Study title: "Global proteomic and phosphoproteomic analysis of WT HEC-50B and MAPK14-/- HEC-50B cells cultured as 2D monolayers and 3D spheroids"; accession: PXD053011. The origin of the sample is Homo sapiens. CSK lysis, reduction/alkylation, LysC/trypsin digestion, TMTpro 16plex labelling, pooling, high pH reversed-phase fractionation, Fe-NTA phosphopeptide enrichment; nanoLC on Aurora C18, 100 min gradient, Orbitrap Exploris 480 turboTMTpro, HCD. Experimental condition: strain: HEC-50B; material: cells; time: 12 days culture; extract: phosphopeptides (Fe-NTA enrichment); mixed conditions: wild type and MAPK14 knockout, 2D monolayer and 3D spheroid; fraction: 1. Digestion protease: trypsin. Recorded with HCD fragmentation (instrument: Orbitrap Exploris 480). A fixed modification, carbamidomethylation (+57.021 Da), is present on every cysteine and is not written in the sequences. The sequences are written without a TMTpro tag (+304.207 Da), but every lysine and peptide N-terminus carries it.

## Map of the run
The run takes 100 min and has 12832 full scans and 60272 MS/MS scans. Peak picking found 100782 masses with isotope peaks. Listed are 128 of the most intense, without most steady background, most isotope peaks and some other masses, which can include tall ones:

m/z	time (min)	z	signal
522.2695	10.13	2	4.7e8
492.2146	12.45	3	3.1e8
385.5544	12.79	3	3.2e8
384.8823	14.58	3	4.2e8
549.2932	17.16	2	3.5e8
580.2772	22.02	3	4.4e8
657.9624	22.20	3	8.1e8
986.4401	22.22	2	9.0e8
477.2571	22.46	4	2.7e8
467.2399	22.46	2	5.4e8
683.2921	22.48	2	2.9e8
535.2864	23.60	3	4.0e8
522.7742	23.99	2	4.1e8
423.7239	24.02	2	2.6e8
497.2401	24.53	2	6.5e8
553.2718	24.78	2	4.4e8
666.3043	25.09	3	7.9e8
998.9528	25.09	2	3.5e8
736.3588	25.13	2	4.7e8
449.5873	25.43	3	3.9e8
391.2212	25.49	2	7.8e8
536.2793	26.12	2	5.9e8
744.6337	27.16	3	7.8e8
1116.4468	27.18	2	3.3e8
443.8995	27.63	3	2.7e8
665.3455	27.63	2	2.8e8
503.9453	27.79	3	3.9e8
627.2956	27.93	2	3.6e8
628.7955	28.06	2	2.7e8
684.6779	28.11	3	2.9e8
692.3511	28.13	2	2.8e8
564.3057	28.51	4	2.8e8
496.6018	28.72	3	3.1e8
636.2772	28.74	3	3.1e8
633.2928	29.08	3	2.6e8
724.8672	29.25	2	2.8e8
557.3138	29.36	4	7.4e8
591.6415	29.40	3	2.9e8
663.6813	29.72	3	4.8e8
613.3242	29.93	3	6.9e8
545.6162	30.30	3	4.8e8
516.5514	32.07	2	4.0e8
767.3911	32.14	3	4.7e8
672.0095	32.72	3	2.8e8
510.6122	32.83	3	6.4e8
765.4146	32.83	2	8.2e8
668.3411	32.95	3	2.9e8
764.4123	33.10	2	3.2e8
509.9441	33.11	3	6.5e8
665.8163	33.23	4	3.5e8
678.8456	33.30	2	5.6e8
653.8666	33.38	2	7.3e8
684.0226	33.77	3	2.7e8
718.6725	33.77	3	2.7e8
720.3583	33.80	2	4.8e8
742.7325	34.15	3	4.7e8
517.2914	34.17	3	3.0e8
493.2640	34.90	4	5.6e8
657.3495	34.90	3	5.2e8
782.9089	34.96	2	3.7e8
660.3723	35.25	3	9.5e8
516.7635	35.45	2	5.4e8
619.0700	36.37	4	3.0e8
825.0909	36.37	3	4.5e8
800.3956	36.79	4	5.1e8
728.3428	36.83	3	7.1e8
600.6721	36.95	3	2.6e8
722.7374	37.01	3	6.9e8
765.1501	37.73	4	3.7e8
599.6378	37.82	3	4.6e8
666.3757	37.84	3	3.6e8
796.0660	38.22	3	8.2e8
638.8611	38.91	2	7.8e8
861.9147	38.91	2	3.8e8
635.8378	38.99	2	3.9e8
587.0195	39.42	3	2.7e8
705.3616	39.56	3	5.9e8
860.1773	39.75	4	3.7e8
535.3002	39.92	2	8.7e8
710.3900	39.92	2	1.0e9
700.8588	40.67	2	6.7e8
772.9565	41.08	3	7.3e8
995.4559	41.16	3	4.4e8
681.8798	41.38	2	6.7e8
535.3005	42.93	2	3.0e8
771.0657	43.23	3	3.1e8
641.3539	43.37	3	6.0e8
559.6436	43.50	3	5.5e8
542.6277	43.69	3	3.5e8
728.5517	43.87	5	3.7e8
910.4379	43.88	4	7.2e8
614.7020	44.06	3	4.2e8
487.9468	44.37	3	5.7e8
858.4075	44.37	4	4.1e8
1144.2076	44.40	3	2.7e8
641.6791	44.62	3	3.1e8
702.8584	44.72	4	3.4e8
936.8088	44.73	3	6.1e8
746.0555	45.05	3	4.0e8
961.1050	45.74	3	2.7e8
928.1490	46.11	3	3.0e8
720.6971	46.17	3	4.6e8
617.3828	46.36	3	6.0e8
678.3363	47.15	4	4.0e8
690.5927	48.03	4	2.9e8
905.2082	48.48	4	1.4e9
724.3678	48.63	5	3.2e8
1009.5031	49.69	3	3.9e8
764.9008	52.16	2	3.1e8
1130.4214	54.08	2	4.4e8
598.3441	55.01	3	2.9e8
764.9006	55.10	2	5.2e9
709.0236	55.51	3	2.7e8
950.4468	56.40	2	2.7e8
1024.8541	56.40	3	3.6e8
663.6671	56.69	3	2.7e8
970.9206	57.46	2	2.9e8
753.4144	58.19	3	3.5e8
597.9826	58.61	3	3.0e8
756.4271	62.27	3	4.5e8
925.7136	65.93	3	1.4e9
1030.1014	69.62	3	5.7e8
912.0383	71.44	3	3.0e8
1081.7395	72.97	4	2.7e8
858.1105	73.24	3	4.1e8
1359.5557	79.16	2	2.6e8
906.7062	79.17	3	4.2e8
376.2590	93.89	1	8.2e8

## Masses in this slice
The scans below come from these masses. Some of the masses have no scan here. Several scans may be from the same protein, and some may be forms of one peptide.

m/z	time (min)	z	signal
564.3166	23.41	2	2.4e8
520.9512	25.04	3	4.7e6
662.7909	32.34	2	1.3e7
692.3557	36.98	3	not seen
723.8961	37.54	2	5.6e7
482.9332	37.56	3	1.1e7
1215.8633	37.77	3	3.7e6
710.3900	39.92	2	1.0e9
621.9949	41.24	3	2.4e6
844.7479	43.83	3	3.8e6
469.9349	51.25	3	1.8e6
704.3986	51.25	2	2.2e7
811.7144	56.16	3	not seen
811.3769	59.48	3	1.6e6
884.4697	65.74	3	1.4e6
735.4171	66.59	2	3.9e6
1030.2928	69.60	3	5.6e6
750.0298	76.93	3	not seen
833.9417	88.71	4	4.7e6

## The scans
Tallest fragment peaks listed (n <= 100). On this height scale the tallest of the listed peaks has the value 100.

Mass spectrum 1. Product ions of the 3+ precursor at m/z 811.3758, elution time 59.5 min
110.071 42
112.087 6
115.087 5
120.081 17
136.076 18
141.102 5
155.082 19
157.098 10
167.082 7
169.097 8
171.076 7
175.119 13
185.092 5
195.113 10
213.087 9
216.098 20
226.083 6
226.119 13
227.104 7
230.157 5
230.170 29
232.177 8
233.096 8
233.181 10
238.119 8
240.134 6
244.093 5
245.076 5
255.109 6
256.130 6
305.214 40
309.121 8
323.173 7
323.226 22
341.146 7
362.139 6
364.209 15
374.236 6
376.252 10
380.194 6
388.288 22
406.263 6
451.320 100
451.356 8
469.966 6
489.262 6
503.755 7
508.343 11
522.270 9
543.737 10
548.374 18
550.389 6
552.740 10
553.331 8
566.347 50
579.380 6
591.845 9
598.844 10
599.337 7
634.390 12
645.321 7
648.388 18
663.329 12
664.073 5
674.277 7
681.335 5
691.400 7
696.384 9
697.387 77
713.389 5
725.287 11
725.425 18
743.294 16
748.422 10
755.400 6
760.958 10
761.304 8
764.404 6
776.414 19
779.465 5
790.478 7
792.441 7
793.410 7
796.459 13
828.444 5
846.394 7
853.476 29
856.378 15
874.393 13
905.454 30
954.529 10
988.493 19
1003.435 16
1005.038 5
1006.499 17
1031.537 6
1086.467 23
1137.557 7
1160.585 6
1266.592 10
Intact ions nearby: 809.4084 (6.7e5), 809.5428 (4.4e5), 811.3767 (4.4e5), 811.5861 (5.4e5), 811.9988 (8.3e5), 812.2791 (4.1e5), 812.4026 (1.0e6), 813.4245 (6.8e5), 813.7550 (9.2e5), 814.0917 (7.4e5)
Top hit: S[Phospho]DSSLETMENTGVMDK 85% / SDS[Phospho]SLETMENTGVMDK 15%
Fragment assignments, assuming the first: [(305.214, "intact tag"), (362.139, "int(ETM)"), (451.320, "y1+"), (489.262, "b2-H3PO4+"), (566.347, "y2+"), (663.329, "b4-H3PO4+"), (674.277, "b3+"), (697.387, "y3+"), (743.294, "b4-H2O+"), (761.304, "b4+"), (776.414, "b5-H3PO4+"), (796.459, "y4+"), (846.394, "a5+"), (853.476, "y5+"), (856.378, "b5-H2O+"), (874.393, "b5+"), (905.454, "b6-H3PO4+"), (954.529, "y6+"), (1003.435, "b6+"), (1006.499, "b7-H3PO4+"), (1086.467, "b7-H2O+"), (1137.557, "b8-H3PO4+"), (1266.592, "b9-H3PO4+")]

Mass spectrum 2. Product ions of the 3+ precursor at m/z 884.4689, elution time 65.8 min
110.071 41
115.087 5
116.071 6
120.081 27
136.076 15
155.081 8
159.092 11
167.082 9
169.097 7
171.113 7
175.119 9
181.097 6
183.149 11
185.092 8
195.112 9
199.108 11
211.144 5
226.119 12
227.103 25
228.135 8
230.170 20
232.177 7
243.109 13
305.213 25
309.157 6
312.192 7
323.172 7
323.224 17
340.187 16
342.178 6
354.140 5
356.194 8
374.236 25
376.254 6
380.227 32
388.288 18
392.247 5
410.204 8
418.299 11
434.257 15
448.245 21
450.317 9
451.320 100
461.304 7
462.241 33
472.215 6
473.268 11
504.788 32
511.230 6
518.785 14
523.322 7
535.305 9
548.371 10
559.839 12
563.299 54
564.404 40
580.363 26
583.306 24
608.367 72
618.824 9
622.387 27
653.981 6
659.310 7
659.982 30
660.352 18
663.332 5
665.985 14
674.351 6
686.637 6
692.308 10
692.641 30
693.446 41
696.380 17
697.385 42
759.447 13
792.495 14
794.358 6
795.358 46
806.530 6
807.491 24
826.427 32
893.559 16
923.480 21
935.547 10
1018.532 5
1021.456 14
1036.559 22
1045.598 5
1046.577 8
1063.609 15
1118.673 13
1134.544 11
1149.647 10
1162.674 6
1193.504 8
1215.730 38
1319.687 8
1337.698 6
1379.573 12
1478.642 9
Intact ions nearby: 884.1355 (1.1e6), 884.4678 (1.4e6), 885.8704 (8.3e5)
Top hit: S[Phospho]PPEPEIINQVQQNELK 99%
Fragment assignments: [(305.213, "intact tag"), (340.187, "int(PEI)"), (342.178, "int(NQV)"), (356.194, "int(INQ)"), (451.320, "y1+"), (472.215, "b1+"), (564.404, "y2+"), (663.332, "int(PPEPEI)"), (693.446, "y3+"), (697.385, "b4-H3PO4+"), (795.358, "b4+"), (807.491, "y4+"), (923.480, "b6-H3PO4+"), (935.547, "y5+"), (1021.456, "b6+"), (1036.559, "b7-H3PO4+"), (1045.598, "y6-H2O+"), (1046.577, "y6-NH3+"), (1063.609, "y6+"), (1134.544, "b7+"), (1149.647, "b8-H3PO4+"), (1162.674, "y7+")]

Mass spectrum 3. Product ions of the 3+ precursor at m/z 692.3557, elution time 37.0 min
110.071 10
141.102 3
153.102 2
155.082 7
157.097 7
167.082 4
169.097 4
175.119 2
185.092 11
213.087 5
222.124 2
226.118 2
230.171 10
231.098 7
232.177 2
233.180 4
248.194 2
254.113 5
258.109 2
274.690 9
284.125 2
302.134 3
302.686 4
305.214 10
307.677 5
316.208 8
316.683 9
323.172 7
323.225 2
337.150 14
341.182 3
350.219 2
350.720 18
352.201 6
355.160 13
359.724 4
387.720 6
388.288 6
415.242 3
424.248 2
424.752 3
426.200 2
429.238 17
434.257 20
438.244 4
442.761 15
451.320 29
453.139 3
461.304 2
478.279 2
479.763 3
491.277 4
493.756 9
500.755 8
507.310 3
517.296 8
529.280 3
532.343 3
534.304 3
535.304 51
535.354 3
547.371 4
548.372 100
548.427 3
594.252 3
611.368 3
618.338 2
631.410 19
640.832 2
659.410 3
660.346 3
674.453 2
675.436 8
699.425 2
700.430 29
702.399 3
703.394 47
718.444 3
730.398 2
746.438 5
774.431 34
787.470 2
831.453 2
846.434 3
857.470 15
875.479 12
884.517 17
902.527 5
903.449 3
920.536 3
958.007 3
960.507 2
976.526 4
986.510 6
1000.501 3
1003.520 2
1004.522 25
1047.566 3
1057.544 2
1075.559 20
Top hit: ETPAATEAPSST[Phospho]PK 98%
Fragment assignments: [(141.102, "int(PA-CO)"), (157.097, "int(PS-CO)"), (167.082, "int(PS-H2O)"), (169.097, "int(PA)"), (185.092, "int(PS)"), (213.087, "int(TE-H2O)"), (231.098, "int(TE)"), (274.690, "y2++"), (284.125, "int(ATE-H2O)"), (302.134, "int(ATE)"), (305.214, "intact tag"), (316.208, "y3-H3PO4++"), (341.182, "int(TPAA)"), (359.724, "y4-H3PO4++"), (434.257, "b1+"), (451.320, "y1+"), (453.139, "int(PSST[Phospho])"), (500.755, "y6++"), (507.310, "a2+"), (517.296, "b2-H2O+"), (535.304, "b2+"), (548.372, "y2+"), (631.410, "y3-H3PO4+"), (703.394, "b4+"), (718.444, "y4-H3PO4+"), (746.438, "a5+"), (774.431, "b5+"), (857.470, "b6-H2O+"), (875.479, "b6+"), (902.527, "y6-H3PO4+"), (903.449, "y5+"), (976.526, "a7+"), (986.510, "b7-H2O+"), (1000.501, "y6+"), (1004.522, "b7+"), (1047.566, "a8+"), (1057.544, "b8-H2O+"), (1075.559, "b8+")]

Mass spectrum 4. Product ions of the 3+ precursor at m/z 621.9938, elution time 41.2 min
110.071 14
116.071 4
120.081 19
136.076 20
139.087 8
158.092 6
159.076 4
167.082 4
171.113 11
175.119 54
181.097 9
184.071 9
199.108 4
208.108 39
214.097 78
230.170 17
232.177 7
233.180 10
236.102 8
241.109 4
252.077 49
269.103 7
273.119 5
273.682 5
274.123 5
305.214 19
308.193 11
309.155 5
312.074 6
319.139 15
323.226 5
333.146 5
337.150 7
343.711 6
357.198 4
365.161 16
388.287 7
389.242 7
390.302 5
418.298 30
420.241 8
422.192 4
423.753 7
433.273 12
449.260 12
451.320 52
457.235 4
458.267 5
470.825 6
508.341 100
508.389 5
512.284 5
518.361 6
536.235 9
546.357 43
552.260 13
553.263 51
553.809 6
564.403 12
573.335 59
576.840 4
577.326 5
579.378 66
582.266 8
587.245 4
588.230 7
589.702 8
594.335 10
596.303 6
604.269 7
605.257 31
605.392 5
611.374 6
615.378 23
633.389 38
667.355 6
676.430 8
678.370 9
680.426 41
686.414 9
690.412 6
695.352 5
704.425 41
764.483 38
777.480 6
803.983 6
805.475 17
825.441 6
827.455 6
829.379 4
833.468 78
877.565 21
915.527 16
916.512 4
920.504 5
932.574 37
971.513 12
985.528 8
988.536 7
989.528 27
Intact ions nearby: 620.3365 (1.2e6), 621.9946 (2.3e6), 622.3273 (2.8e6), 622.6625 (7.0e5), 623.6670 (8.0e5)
Top hit: LQSAESS[Phospho]PTAGK 98%
Fragment assignments: [(305.214, "intact tag"), (389.242, "y5++"), (390.302, "a1+"), (418.298, "b1+"), (423.753, "y6-H3PO4++"), (451.320, "y1+"), (508.341, "y2+"), (518.361, "a2+"), (546.357, "b2+"), (579.378, "y3+"), (605.392, "a3+"), (615.378, "b3-H2O+"), (633.389, "b3+"), (676.430, "a4+"), (680.426, "y4+"), (686.414, "b4-H2O+"), (704.425, "b4+"), (777.480, "y5+"), (805.475, "a5+"), (833.468, "b5+"), (920.504, "b6+"), (989.528, "b7-H3PO4+")]

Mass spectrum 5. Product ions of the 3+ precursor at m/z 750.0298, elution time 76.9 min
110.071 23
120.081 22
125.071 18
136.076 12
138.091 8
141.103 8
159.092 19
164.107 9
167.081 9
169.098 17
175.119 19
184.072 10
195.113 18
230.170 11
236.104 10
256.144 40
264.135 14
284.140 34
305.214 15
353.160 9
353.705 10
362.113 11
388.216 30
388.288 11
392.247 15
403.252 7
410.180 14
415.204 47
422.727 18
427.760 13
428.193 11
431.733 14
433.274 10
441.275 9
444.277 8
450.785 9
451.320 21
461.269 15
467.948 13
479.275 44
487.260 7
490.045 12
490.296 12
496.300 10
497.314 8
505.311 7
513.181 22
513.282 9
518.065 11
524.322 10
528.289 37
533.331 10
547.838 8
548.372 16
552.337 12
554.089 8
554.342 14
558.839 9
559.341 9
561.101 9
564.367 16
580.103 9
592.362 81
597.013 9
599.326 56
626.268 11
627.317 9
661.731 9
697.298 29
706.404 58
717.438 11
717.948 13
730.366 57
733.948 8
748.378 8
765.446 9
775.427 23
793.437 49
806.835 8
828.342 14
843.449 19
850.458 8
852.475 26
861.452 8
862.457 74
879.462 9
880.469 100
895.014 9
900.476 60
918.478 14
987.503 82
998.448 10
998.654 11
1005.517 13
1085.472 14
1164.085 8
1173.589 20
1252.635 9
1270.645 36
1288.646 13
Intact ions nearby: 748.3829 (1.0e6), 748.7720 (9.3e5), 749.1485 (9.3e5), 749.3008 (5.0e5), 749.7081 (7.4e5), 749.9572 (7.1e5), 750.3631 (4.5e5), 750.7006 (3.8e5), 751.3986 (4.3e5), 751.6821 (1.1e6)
Top hit: SSLNSSPWSGLMALGNS[Phospho]R 99%
Fragment assignments: [(159.092, "immonium W"), (175.119, "y1+"), (256.144, "int(PW-CO)"), (284.140, "int(PW)"), (305.214, "intact tag"), (392.247, "b1+"), (415.204, "y4-H3PO4+"), (428.193, "int(PWSG)"), (461.269, "b2-H2O+"), (479.275, "b2+"), (513.181, "y4+"), (528.289, "y5-H3PO4+"), (564.367, "a3+"), (592.362, "b3+"), (599.326, "y6-H3PO4+"), (626.268, "y5+"), (697.298, "y6+"), (706.404, "b4+"), (730.366, "y7-H3PO4+"), (765.446, "a5+"), (775.427, "b5-H2O+"), (793.437, "b5+"), (828.342, "y7+"), (843.449, "y8-H3PO4+"), (852.475, "a6+"), (862.457, "b6-H2O+"), (880.469, "b6+"), (900.476, "y9-H3PO4+"), (987.503, "y10-H3PO4+"), (998.448, "y9+"), (1085.472, "y10+"), (1173.589, "y11-H3PO4+"), (1270.645, "y12-H3PO4+")]

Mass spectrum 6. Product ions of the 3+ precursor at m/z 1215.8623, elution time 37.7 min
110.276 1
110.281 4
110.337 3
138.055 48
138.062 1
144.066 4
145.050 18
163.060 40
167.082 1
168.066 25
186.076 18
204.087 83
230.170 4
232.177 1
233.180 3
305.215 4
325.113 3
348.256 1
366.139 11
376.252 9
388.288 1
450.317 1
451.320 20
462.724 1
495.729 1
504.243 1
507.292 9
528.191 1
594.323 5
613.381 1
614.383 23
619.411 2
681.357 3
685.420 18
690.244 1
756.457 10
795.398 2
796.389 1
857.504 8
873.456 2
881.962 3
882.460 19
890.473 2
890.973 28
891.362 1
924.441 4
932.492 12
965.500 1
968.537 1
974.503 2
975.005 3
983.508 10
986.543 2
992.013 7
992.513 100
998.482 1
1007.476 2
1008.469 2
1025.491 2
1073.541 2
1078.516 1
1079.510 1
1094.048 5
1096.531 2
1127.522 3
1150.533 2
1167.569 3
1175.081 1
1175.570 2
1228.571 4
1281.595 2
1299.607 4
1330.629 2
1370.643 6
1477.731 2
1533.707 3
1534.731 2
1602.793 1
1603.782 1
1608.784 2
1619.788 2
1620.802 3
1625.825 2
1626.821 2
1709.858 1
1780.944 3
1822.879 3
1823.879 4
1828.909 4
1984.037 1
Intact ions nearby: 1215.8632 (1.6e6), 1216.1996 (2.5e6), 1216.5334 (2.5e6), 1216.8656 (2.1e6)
Top hit: AMSSN[Glycan:HexNAc2Hex9]ETAAYK 90%
Fragment assignments: [(138.055, "HexNAc fragment oxonium"), (144.066, "HexNAc fragment oxonium"), (168.066, "HexNAc-2H2O oxonium"), (186.076, "HexNAc-H2O oxonium"), (204.087, "HexNAc oxonium"), (305.215, "intact tag"), (348.256, "a1+"), (366.139, "HexHexNAc oxonium"), (376.252, "b1+"), (451.320, "y1+"), (507.292, "b2+"), (528.191, "Hex2HexNAc oxonium"), (594.323, "b3+"), (614.383, "y2+"), (681.357, "b4+"), (685.420, "y3+"), (756.457, "y4+"), (795.398, "b5+"), (857.504, "y5+"), (890.973, "Y0++"), (924.441, "b6+"), (968.537, "y6-H2O+"), (986.543, "y6+"), (992.513, "Y1++"), (1007.476, "b7-H2O+"), (1008.469, "b7-NH3+"), (1025.491, "b7+"), (1078.516, "b8-H2O+"), (1079.510, "b8-H2O+ isotope"), (1094.048, "Y2++"), (1096.531, "b8+"), (1150.533, "b9-NH3+"), (1167.569, "b9+"), (1175.081, "Y3++"), (1330.629, "b10+"), (1780.944, "Y0+")]

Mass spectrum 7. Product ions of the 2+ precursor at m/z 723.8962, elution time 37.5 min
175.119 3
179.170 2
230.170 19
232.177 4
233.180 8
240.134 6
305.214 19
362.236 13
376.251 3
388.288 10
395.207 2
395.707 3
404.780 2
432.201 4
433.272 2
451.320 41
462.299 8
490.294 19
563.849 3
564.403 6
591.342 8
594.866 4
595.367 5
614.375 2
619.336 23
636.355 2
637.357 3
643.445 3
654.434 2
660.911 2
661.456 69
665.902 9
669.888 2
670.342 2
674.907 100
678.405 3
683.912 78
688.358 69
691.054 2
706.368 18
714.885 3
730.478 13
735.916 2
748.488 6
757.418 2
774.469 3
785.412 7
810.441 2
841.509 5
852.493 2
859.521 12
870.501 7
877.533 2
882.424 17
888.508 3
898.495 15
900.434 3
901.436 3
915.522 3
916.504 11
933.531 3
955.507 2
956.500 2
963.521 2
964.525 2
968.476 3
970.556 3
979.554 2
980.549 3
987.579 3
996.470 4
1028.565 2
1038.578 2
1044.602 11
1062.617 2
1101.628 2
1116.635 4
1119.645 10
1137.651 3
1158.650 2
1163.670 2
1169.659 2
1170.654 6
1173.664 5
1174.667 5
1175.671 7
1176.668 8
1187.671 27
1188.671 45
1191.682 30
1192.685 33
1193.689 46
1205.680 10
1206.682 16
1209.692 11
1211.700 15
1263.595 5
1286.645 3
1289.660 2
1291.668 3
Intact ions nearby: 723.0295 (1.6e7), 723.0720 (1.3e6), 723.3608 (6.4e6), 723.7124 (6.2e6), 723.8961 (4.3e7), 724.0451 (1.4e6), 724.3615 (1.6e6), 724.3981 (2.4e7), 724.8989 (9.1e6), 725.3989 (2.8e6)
Top hit: GQES[Phospho]PLK 99%
Fragment assignments: [(305.214, "intact tag"), (362.236, "b1+"), (451.320, "y1+"), (462.299, "a2+"), (490.294, "b2+"), (564.403, "y2+"), (591.342, "a3+"), (619.336, "b3+"), (643.445, "y3-H2O+"), (661.456, "y3+"), (674.907, "parent-H3PO4++"), (688.358, "b4-H3PO4+"), (714.885, "parent-H2O++"), (730.478, "y4-H3PO4+"), (785.412, "b5-H3PO4+"), (810.441, "y4-H2O+"), (859.521, "y5-H3PO4+"), (898.495, "b6-H3PO4+"), (968.476, "a6+"), (987.579, "y6-H3PO4+"), (996.470, "b6+")]

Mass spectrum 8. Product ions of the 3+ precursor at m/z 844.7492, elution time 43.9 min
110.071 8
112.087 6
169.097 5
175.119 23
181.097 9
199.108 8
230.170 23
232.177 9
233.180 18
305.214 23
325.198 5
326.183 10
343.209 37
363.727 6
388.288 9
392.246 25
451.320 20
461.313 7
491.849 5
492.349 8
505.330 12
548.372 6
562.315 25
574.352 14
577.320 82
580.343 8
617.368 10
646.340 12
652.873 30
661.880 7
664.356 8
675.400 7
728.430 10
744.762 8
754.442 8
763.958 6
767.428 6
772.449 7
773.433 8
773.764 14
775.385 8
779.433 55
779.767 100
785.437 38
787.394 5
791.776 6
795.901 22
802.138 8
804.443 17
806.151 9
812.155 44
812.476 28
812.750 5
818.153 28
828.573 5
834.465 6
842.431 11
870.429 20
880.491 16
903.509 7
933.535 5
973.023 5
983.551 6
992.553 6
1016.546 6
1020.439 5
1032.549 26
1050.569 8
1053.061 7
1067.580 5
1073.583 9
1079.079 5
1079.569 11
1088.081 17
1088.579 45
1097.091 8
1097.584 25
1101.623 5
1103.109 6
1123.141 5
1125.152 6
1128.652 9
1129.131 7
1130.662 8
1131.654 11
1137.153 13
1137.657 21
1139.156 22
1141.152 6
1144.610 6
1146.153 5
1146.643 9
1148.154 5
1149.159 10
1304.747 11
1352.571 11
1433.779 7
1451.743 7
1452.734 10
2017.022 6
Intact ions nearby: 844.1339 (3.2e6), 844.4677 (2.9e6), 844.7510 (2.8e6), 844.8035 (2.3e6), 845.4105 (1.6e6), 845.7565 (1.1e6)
Top hit: SLS[Phospho]TEVEPKES[Phospho]PHPAR 65% / SLST[Phospho]EVEPKES[Phospho]PHPAR 35%
Fragment assignments, assuming the first: [(110.071, "immonium H"), (112.087, "immonium R-NH3"), (175.119, "y1+"), (305.214, "intact tag"), (325.198, "y3-H2O+"), (326.183, "y3-NH3+"), (343.209, "y3+"), (392.246, "b1+"), (505.330, "b2+"), (574.352, "b3-H3PO4+"), (577.320, "y5+"), (646.340, "y6-H3PO4+"), (652.873, "y9-H3PO4++"), (675.400, "b4-H3PO4+"), (775.385, "y7-H3PO4+"), (804.443, "b5-H3PO4+"), (903.509, "b6-H3PO4+"), (1032.549, "b7-H3PO4+"), (1304.747, "y9-H3PO4+"), (1433.779, "y10-H3PO4+")]

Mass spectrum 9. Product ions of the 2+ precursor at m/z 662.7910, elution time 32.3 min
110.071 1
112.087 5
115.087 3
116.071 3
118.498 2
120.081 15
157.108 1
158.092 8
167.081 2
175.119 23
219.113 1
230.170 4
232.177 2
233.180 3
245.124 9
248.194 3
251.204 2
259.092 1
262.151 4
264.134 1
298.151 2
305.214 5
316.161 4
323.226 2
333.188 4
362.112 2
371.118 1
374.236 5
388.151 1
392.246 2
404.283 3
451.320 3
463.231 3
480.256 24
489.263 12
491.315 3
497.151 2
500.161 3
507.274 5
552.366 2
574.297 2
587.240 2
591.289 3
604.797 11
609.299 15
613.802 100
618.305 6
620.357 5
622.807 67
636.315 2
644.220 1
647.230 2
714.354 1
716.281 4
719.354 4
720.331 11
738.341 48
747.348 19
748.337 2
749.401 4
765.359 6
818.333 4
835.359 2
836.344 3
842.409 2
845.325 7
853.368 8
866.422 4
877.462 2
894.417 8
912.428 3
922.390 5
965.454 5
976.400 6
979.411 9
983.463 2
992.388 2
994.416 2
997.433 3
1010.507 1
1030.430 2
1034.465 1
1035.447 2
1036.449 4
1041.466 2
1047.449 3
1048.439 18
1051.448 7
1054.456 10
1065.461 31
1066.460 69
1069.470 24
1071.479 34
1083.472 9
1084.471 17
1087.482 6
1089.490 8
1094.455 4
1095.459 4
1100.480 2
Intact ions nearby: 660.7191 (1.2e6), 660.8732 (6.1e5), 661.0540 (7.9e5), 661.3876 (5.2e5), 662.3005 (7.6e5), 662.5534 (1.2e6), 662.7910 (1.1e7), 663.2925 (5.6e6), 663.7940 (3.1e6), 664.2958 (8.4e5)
Top hit: S[Phospho]DEEFASR 99%
Fragment assignments: [(112.087, "immonium R-NH3"), (120.081, "immonium F"), (157.108, "y1-H2O+"), (158.092, "y1-NH3+"), (175.119, "y1+"), (219.113, "int(FA)"), (245.124, "y2-NH3+"), (259.092, "int(EE)"), (262.151, "y2+"), (305.214, "intact tag"), (316.161, "y3-NH3+"), (333.188, "y3+"), (463.231, "y4-NH3+"), (480.256, "y4+"), (489.263, "b2-H3PO4+"), (587.240, "b2+"), (591.289, "y5-H2O+"), (609.299, "y5+"), (613.802, "parent-H3PO4++"), (618.305, "b3-H3PO4+"), (716.281, "b3+"), (720.331, "y6-H2O+"), (738.341, "y6+"), (747.348, "b4-H3PO4+"), (835.359, "y7-H2O+"), (836.344, "y7-NH3+"), (845.325, "b4+"), (853.368, "y7+"), (894.417, "b5-H3PO4+"), (965.454, "b6-H3PO4+"), (992.388, "b5+")]

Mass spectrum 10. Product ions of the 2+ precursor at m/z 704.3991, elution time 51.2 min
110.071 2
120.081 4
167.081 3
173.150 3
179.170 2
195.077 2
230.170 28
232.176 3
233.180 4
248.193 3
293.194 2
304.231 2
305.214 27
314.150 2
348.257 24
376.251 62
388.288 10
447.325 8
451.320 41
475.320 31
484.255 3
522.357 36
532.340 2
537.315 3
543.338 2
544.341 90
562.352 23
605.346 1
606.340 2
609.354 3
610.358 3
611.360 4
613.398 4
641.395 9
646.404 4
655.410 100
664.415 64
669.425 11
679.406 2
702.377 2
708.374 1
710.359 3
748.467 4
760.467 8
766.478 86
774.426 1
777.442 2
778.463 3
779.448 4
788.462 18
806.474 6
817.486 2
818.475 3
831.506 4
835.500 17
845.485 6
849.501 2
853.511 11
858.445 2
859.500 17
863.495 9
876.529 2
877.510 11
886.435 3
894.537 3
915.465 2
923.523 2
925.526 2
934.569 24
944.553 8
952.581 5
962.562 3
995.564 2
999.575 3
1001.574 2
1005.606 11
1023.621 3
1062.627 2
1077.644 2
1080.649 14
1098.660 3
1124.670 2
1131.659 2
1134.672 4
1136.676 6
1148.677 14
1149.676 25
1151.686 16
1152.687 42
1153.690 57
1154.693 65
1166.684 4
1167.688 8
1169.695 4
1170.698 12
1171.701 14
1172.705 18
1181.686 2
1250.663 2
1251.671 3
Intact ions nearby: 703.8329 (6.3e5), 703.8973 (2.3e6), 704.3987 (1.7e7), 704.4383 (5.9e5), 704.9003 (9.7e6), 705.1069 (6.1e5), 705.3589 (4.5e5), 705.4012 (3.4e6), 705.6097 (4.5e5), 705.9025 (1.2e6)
Top hit: AVS[Phospho]PFAK 99%
Fragment assignments: [(120.081, "immonium F"), (305.214, "intact tag"), (348.257, "a1+"), (376.251, "b1+"), (447.325, "a2+"), (451.320, "y1+"), (475.320, "b2+"), (522.357, "y2+"), (544.341, "b3-H3PO4+"), (641.395, "b4-H3PO4+"), (655.410, "parent-H3PO4++"), (669.425, "y3+"), (748.467, "y4-H2O+"), (766.478, "y4+"), (788.462, "b5-H3PO4+"), (835.500, "y5-H3PO4+"), (858.445, "a5+"), (859.500, "b6-H3PO4+"), (886.435, "b5+"), (915.465, "y5-H2O+"), (934.569, "y6-H3PO4+")]

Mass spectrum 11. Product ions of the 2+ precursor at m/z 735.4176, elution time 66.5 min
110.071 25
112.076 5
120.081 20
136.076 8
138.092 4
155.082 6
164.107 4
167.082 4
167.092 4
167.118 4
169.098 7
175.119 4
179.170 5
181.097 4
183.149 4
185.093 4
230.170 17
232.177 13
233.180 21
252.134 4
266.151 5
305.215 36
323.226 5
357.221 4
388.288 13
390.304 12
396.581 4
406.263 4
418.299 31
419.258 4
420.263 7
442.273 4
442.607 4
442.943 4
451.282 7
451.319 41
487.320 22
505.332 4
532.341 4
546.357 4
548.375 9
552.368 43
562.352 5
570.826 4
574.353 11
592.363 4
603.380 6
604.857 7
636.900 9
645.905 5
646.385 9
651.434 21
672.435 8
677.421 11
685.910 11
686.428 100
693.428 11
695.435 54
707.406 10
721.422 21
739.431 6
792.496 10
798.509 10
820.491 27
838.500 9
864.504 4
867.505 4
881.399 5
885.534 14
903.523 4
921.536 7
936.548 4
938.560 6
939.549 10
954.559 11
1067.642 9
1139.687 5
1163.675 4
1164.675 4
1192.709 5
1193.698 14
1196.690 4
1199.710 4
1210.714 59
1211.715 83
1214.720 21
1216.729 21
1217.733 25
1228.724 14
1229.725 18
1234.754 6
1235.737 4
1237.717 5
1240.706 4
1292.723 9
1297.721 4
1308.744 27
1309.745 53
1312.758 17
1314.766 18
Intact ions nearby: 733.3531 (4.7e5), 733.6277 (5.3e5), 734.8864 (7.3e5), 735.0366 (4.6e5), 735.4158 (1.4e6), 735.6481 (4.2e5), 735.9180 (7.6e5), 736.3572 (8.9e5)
Top hit: LS[Phospho]SFVTK 80% / LSS[Phospho]FVTK 15%
Fragment assignments, assuming the first: [(120.081, "immonium F"), (305.215, "intact tag"), (390.304, "a1+"), (418.299, "b1+"), (451.319, "y1+"), (487.320, "b2-H3PO4+"), (552.368, "y2+"), (574.353, "b3-H3PO4+"), (651.434, "y3+"), (686.428, "parent-H3PO4++"), (721.422, "b4-H3PO4+"), (798.509, "y4+"), (820.491, "b5-H3PO4+"), (885.534, "y5+"), (921.536, "b6-H3PO4+"), (954.559, "y6-H3PO4+")]

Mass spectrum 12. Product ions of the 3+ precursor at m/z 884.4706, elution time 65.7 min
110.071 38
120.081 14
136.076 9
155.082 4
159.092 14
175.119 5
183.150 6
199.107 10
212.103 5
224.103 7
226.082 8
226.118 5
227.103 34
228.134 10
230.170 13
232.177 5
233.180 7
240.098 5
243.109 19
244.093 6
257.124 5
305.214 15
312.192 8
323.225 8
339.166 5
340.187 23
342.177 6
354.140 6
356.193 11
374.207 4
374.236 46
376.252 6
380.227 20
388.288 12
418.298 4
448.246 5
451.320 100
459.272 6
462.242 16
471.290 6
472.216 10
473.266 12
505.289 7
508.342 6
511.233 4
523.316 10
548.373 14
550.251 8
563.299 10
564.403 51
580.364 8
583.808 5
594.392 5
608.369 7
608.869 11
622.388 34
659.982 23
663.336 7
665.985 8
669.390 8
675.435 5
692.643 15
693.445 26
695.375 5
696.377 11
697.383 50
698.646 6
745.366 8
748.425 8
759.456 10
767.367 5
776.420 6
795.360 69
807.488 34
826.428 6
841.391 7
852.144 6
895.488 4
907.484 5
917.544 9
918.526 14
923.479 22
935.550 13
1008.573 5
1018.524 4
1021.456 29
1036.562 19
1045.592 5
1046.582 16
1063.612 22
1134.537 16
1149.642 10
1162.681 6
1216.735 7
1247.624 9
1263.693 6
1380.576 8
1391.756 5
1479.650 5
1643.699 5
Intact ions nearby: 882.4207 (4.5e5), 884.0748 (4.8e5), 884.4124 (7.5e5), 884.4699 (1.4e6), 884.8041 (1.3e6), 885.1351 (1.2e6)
Same precursor as scan 2 and at about the same time. Shared peaks include that scan's b7+, y1+, y2+, y3+, y4+, y5+, y6+ and y7+.
Top hit: S[Phospho]PPEPEIINQVQQNELK 99%
Fragment assignments: [(199.107, "int(PE-CO)"), (226.082, "int(NE-H2O)"), (227.103, "int(PE)"), (228.134, "int(IN)"), (243.109, "int(NQ)"), (244.093, "int(NE)"), (257.124, "int(QQ)"), (305.214, "intact tag"), (340.187, "int(PEI)"), (342.177, "int(NQV)"), (356.193, "int(INQ)"), (451.320, "y1+"), (459.272, "y5-H2O++"), (471.290, "b2-H3PO4+"), (472.216, "b1+"), (550.251, "int(PPEPE)"), (564.403, "y2+"), (663.336, "int(PPEPEI)"), (675.435, "y3-H2O+"), (693.445, "y3+"), (695.375, "int(PEIINQ)"), (697.383, "b4-H3PO4+"), (767.367, "a4+"), (795.360, "b4+"), (807.488, "y4+"), (917.544, "y5-H2O+"), (918.526, "y5-NH3+"), (923.479, "b6-H3PO4+"), (935.550, "y5+"), (1021.456, "b6+"), (1036.562, "b7-H3PO4+"), (1045.592, "y6-H2O+"), (1046.582, "y6-NH3+"), (1063.612, "y6+"), (1134.537, "b7+"), (1149.642, "b8-H3PO4+"), (1162.681, "y7+"), (1247.624, "b8+"), (1263.693, "b9-H3PO4+"), (1391.756, "b10-H3PO4+")]

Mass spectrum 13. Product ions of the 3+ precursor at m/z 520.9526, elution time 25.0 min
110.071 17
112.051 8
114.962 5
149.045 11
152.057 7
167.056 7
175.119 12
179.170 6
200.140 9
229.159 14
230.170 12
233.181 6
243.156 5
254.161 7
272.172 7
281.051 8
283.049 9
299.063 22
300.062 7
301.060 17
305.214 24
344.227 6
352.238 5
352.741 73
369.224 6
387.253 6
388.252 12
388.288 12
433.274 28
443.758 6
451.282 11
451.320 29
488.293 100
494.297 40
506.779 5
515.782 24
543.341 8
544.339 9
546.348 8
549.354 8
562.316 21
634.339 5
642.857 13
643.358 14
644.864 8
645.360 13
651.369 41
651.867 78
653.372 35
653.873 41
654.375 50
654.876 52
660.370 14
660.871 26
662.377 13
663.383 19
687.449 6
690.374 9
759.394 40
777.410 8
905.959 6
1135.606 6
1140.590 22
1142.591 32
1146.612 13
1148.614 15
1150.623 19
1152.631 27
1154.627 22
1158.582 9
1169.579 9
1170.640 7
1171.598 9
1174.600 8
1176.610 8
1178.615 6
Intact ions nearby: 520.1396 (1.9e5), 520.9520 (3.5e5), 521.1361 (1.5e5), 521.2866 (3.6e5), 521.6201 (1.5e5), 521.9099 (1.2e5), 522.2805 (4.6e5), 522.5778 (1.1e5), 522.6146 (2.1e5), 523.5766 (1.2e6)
Top hit: no reliable match

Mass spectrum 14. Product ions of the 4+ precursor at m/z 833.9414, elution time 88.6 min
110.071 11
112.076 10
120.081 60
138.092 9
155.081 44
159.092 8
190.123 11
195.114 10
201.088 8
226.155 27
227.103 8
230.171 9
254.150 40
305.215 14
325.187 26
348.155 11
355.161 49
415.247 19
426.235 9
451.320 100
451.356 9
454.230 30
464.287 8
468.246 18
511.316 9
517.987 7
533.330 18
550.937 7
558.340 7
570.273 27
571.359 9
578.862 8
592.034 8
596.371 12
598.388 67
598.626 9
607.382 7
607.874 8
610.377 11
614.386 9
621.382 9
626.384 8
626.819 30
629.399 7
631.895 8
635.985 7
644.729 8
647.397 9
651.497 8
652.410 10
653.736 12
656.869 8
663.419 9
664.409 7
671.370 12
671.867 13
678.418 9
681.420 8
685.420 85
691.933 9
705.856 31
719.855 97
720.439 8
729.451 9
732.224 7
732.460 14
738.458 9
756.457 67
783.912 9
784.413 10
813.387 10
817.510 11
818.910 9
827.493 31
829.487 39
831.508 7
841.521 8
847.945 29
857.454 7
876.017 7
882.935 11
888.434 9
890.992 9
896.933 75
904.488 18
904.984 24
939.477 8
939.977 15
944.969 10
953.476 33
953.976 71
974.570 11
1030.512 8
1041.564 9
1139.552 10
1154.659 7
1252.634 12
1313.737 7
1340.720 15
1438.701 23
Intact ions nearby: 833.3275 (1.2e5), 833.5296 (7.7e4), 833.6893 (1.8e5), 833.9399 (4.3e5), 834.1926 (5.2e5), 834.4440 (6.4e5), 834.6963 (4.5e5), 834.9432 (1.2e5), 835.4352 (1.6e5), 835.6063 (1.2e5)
Top hit: LDRAS[Phospho]PDLWPEQLPGVAEFAASFK 90%
Fragment assignments: [(120.081, "immonium F"), (155.081, "int(PG)"), (159.092, "immonium W"), (201.088, "int(AE)"), (227.103, "int(PE)"), (254.150, "int(PGV)"), (305.215, "intact tag"), (325.187, "int(PGVA)"), (348.155, "int(AEF)"), (355.161, "int(PEQ)"), (415.247, "b5-H3PO4++"), (451.320, "y1+"), (454.230, "int(PGVAE)"), (468.246, "int(PEQL)"), (533.330, "b2+"), (570.273, "b7++"), (598.388, "y2+"), (626.819, "b8++"), (656.869, "y10-H2O++"), (685.420, "y3+"), (719.855, "b9++"), (756.457, "y4+"), (783.912, "b11-H3PO4++"), (784.413, "b11-H3PO4++ isotope"), (827.493, "y5+"), (829.487, "b5-H3PO4+"), (847.945, "b12-H3PO4++"), (896.933, "b12++"), (904.488, "b13-H3PO4++"), (904.984, "b13-H3PO4++ isotope"), (944.969, "b13-NH3++"), (953.476, "b13++"), (953.976, "b13++ isotope"), (974.570, "y6+"), (1030.512, "b15++"), (1041.564, "b7-H3PO4+"), (1139.552, "b7+"), (1154.659, "b8-H3PO4+"), (1252.634, "b8+"), (1340.720, "b9-H3PO4+"), (1438.701, "b9+")]

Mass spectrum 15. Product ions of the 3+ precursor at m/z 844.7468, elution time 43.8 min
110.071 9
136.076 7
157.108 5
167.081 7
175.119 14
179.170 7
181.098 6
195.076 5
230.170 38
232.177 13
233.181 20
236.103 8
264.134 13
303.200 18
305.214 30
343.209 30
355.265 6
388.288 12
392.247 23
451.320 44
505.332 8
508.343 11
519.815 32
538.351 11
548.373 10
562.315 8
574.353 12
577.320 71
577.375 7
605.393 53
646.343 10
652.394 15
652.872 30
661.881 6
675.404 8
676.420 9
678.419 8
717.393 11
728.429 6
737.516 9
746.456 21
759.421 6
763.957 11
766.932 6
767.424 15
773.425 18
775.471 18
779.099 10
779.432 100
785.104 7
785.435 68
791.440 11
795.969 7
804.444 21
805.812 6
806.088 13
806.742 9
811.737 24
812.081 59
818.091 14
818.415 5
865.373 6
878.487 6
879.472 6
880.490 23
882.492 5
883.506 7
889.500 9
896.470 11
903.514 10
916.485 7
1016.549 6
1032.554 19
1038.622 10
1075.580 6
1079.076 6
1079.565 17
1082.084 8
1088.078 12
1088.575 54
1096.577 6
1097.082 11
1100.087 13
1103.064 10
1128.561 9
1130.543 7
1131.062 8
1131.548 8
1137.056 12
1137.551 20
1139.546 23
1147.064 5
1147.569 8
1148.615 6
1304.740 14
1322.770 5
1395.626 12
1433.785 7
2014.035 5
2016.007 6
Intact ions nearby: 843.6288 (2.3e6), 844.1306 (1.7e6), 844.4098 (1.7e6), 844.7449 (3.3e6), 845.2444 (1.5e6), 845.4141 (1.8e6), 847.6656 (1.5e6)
Top hit: SLS[Phospho]TEVEPKES[Phospho]PHPAR 55% / SLST[Phospho]EVEPKES[Phospho]PHPAR 35%
Fragment assignments, assuming the first: [(110.071, "immonium H"), (157.108, "y1-H2O+"), (175.119, "y1+"), (305.214, "intact tag"), (343.209, "y3+"), (392.247, "b1+"), (505.332, "b2+"), (574.353, "b3-H3PO4+"), (577.320, "y5+"), (646.343, "y6-H3PO4+"), (652.872, "y9-H3PO4++"), (675.404, "b4-H3PO4+"), (717.393, "y10-H3PO4++"), (766.932, "y11-H3PO4++"), (804.444, "b5-H3PO4+"), (903.514, "b6-H3PO4+"), (1032.554, "b7-H3PO4+"), (1304.740, "y9-H3PO4+"), (1433.785, "y10-H3PO4+")]

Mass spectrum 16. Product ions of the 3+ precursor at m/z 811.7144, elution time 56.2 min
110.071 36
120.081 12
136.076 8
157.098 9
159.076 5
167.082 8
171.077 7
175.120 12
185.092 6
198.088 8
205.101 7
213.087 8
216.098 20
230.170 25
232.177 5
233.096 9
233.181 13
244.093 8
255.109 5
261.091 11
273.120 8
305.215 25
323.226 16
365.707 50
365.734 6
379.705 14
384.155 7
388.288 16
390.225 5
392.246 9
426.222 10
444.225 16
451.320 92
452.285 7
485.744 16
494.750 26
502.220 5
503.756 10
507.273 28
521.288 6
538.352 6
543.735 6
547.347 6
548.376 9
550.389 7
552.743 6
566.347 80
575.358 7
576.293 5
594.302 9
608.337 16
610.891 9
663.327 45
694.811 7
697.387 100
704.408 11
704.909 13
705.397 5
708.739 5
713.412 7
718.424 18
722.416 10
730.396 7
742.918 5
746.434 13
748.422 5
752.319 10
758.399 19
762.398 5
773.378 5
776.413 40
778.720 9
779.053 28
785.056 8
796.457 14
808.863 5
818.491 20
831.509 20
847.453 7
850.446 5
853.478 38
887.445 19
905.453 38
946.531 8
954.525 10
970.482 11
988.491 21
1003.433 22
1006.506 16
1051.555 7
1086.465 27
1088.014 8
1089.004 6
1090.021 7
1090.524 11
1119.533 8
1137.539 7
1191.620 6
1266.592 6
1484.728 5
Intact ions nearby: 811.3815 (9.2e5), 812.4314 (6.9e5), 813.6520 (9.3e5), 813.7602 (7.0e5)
Top hit: SDSS[Phospho]LETMENTGVMDK as its M+1 isotope 90% / SDS[Phospho]SLETMENTGVMDK as its M+1 isotope 5%
Fragment assignments, assuming the first: [(157.098, "int(GV)"), (159.076, "int(TG)"), (198.088, "int(NT-H2O)"), (205.101, "int(TM-CO)"), (216.098, "int(NT)"), (233.096, "int(TM)"), (244.093, "int(EN)"), (255.109, "int(NTG-H2O)"), (261.091, "int(ME)"), (273.120, "int(NTG)"), (305.215, "intact tag"), (392.246, "b1+"), (451.320, "y1+"), (507.273, "b2+"), (566.347, "y2+"), (576.293, "b3-H2O+"), (594.302, "b3+"), (663.327, "b4-H3PO4+"), (697.387, "y3+"), (776.413, "b5-H3PO4+"), (778.720, "parent-H3PO4+++"), (779.053, "parent-H3PO4+++ isotope"), (796.457, "y4+"), (853.478, "y5+"), (905.453, "b6-H3PO4+"), (954.525, "y6+"), (1003.433, "b6+"), (1006.506, "b7-H3PO4+"), (1086.465, "b7-H2O+"), (1137.539, "b8-H3PO4+"), (1266.592, "b9-H3PO4+")]

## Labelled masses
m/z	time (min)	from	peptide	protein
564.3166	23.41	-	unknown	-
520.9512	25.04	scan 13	unknown	-
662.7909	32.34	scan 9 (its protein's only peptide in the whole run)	S[Phospho]DEEFASR	ARHGEF7 (rests on one peptide)
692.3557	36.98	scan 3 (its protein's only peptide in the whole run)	ETPAATEAPSST[Phospho]PK	BASP1 (rests on one peptide)
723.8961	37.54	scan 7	GQES[Phospho]PLK	INPP5F
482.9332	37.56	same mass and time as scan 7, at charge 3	GQES[Phospho]PLK	INPP5F
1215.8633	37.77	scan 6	AMSSN[Glycan:HexNAc2Hex9]ETAAYK	STT3B
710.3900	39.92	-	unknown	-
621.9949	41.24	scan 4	LQSAESS[Phospho]PTAGK	TEX2
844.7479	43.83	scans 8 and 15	SLS[Phospho]TEVEPKES[Phospho]PHPAR (site uncertain)	TEX2
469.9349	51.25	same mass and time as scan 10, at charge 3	AVS[Phospho]PFAK	INPP5F
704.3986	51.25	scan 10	AVS[Phospho]PFAK	INPP5F
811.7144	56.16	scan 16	SDSS[Phospho]LETMENTGVMDK as its M+1 isotope (site uncertain)	INPP5F
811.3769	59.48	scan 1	S[Phospho]DSSLETMENTGVMDK (site uncertain)	INPP5F
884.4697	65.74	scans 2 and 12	S[Phospho]PPEPEIINQVQQNELK	INPP5F
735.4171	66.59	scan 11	LS[Phospho]SFVTK (site uncertain)	CAD (or a close relative)
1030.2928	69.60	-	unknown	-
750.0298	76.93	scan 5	SSLNSSPWSGLMALGNS[Phospho]R	STT3B
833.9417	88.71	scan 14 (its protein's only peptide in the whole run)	LDRAS[Phospho]PDLWPEQLPGVAEFAASFK	LIN52 (rests on one peptide)

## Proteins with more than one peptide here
- Scans 1, 2, 7, 10, 12 and 16: 4 peptides of Phosphatidylinositide phosphatase SAC2 (INPP5F, Q9Y2H2). These scans cover residues 827-842, 932-938, 1067-1073 and 1103-1119 of its 1132 residues.
- Scans 4, 8 and 15: 2 peptides of Testis-expressed protein 2 (TEX2, Q8IWB9). These scans cover residues 194-209 and 796-807 of its 1127 residues.
- Scans 5 and 6: 2 peptides of Dolichyl-diphosphooligosaccharide--protein glycosyltransferase subunit STT3B (STT3B, Q8TCJ2). These scans cover residues 13-30 and 637-647 of its 826 residues.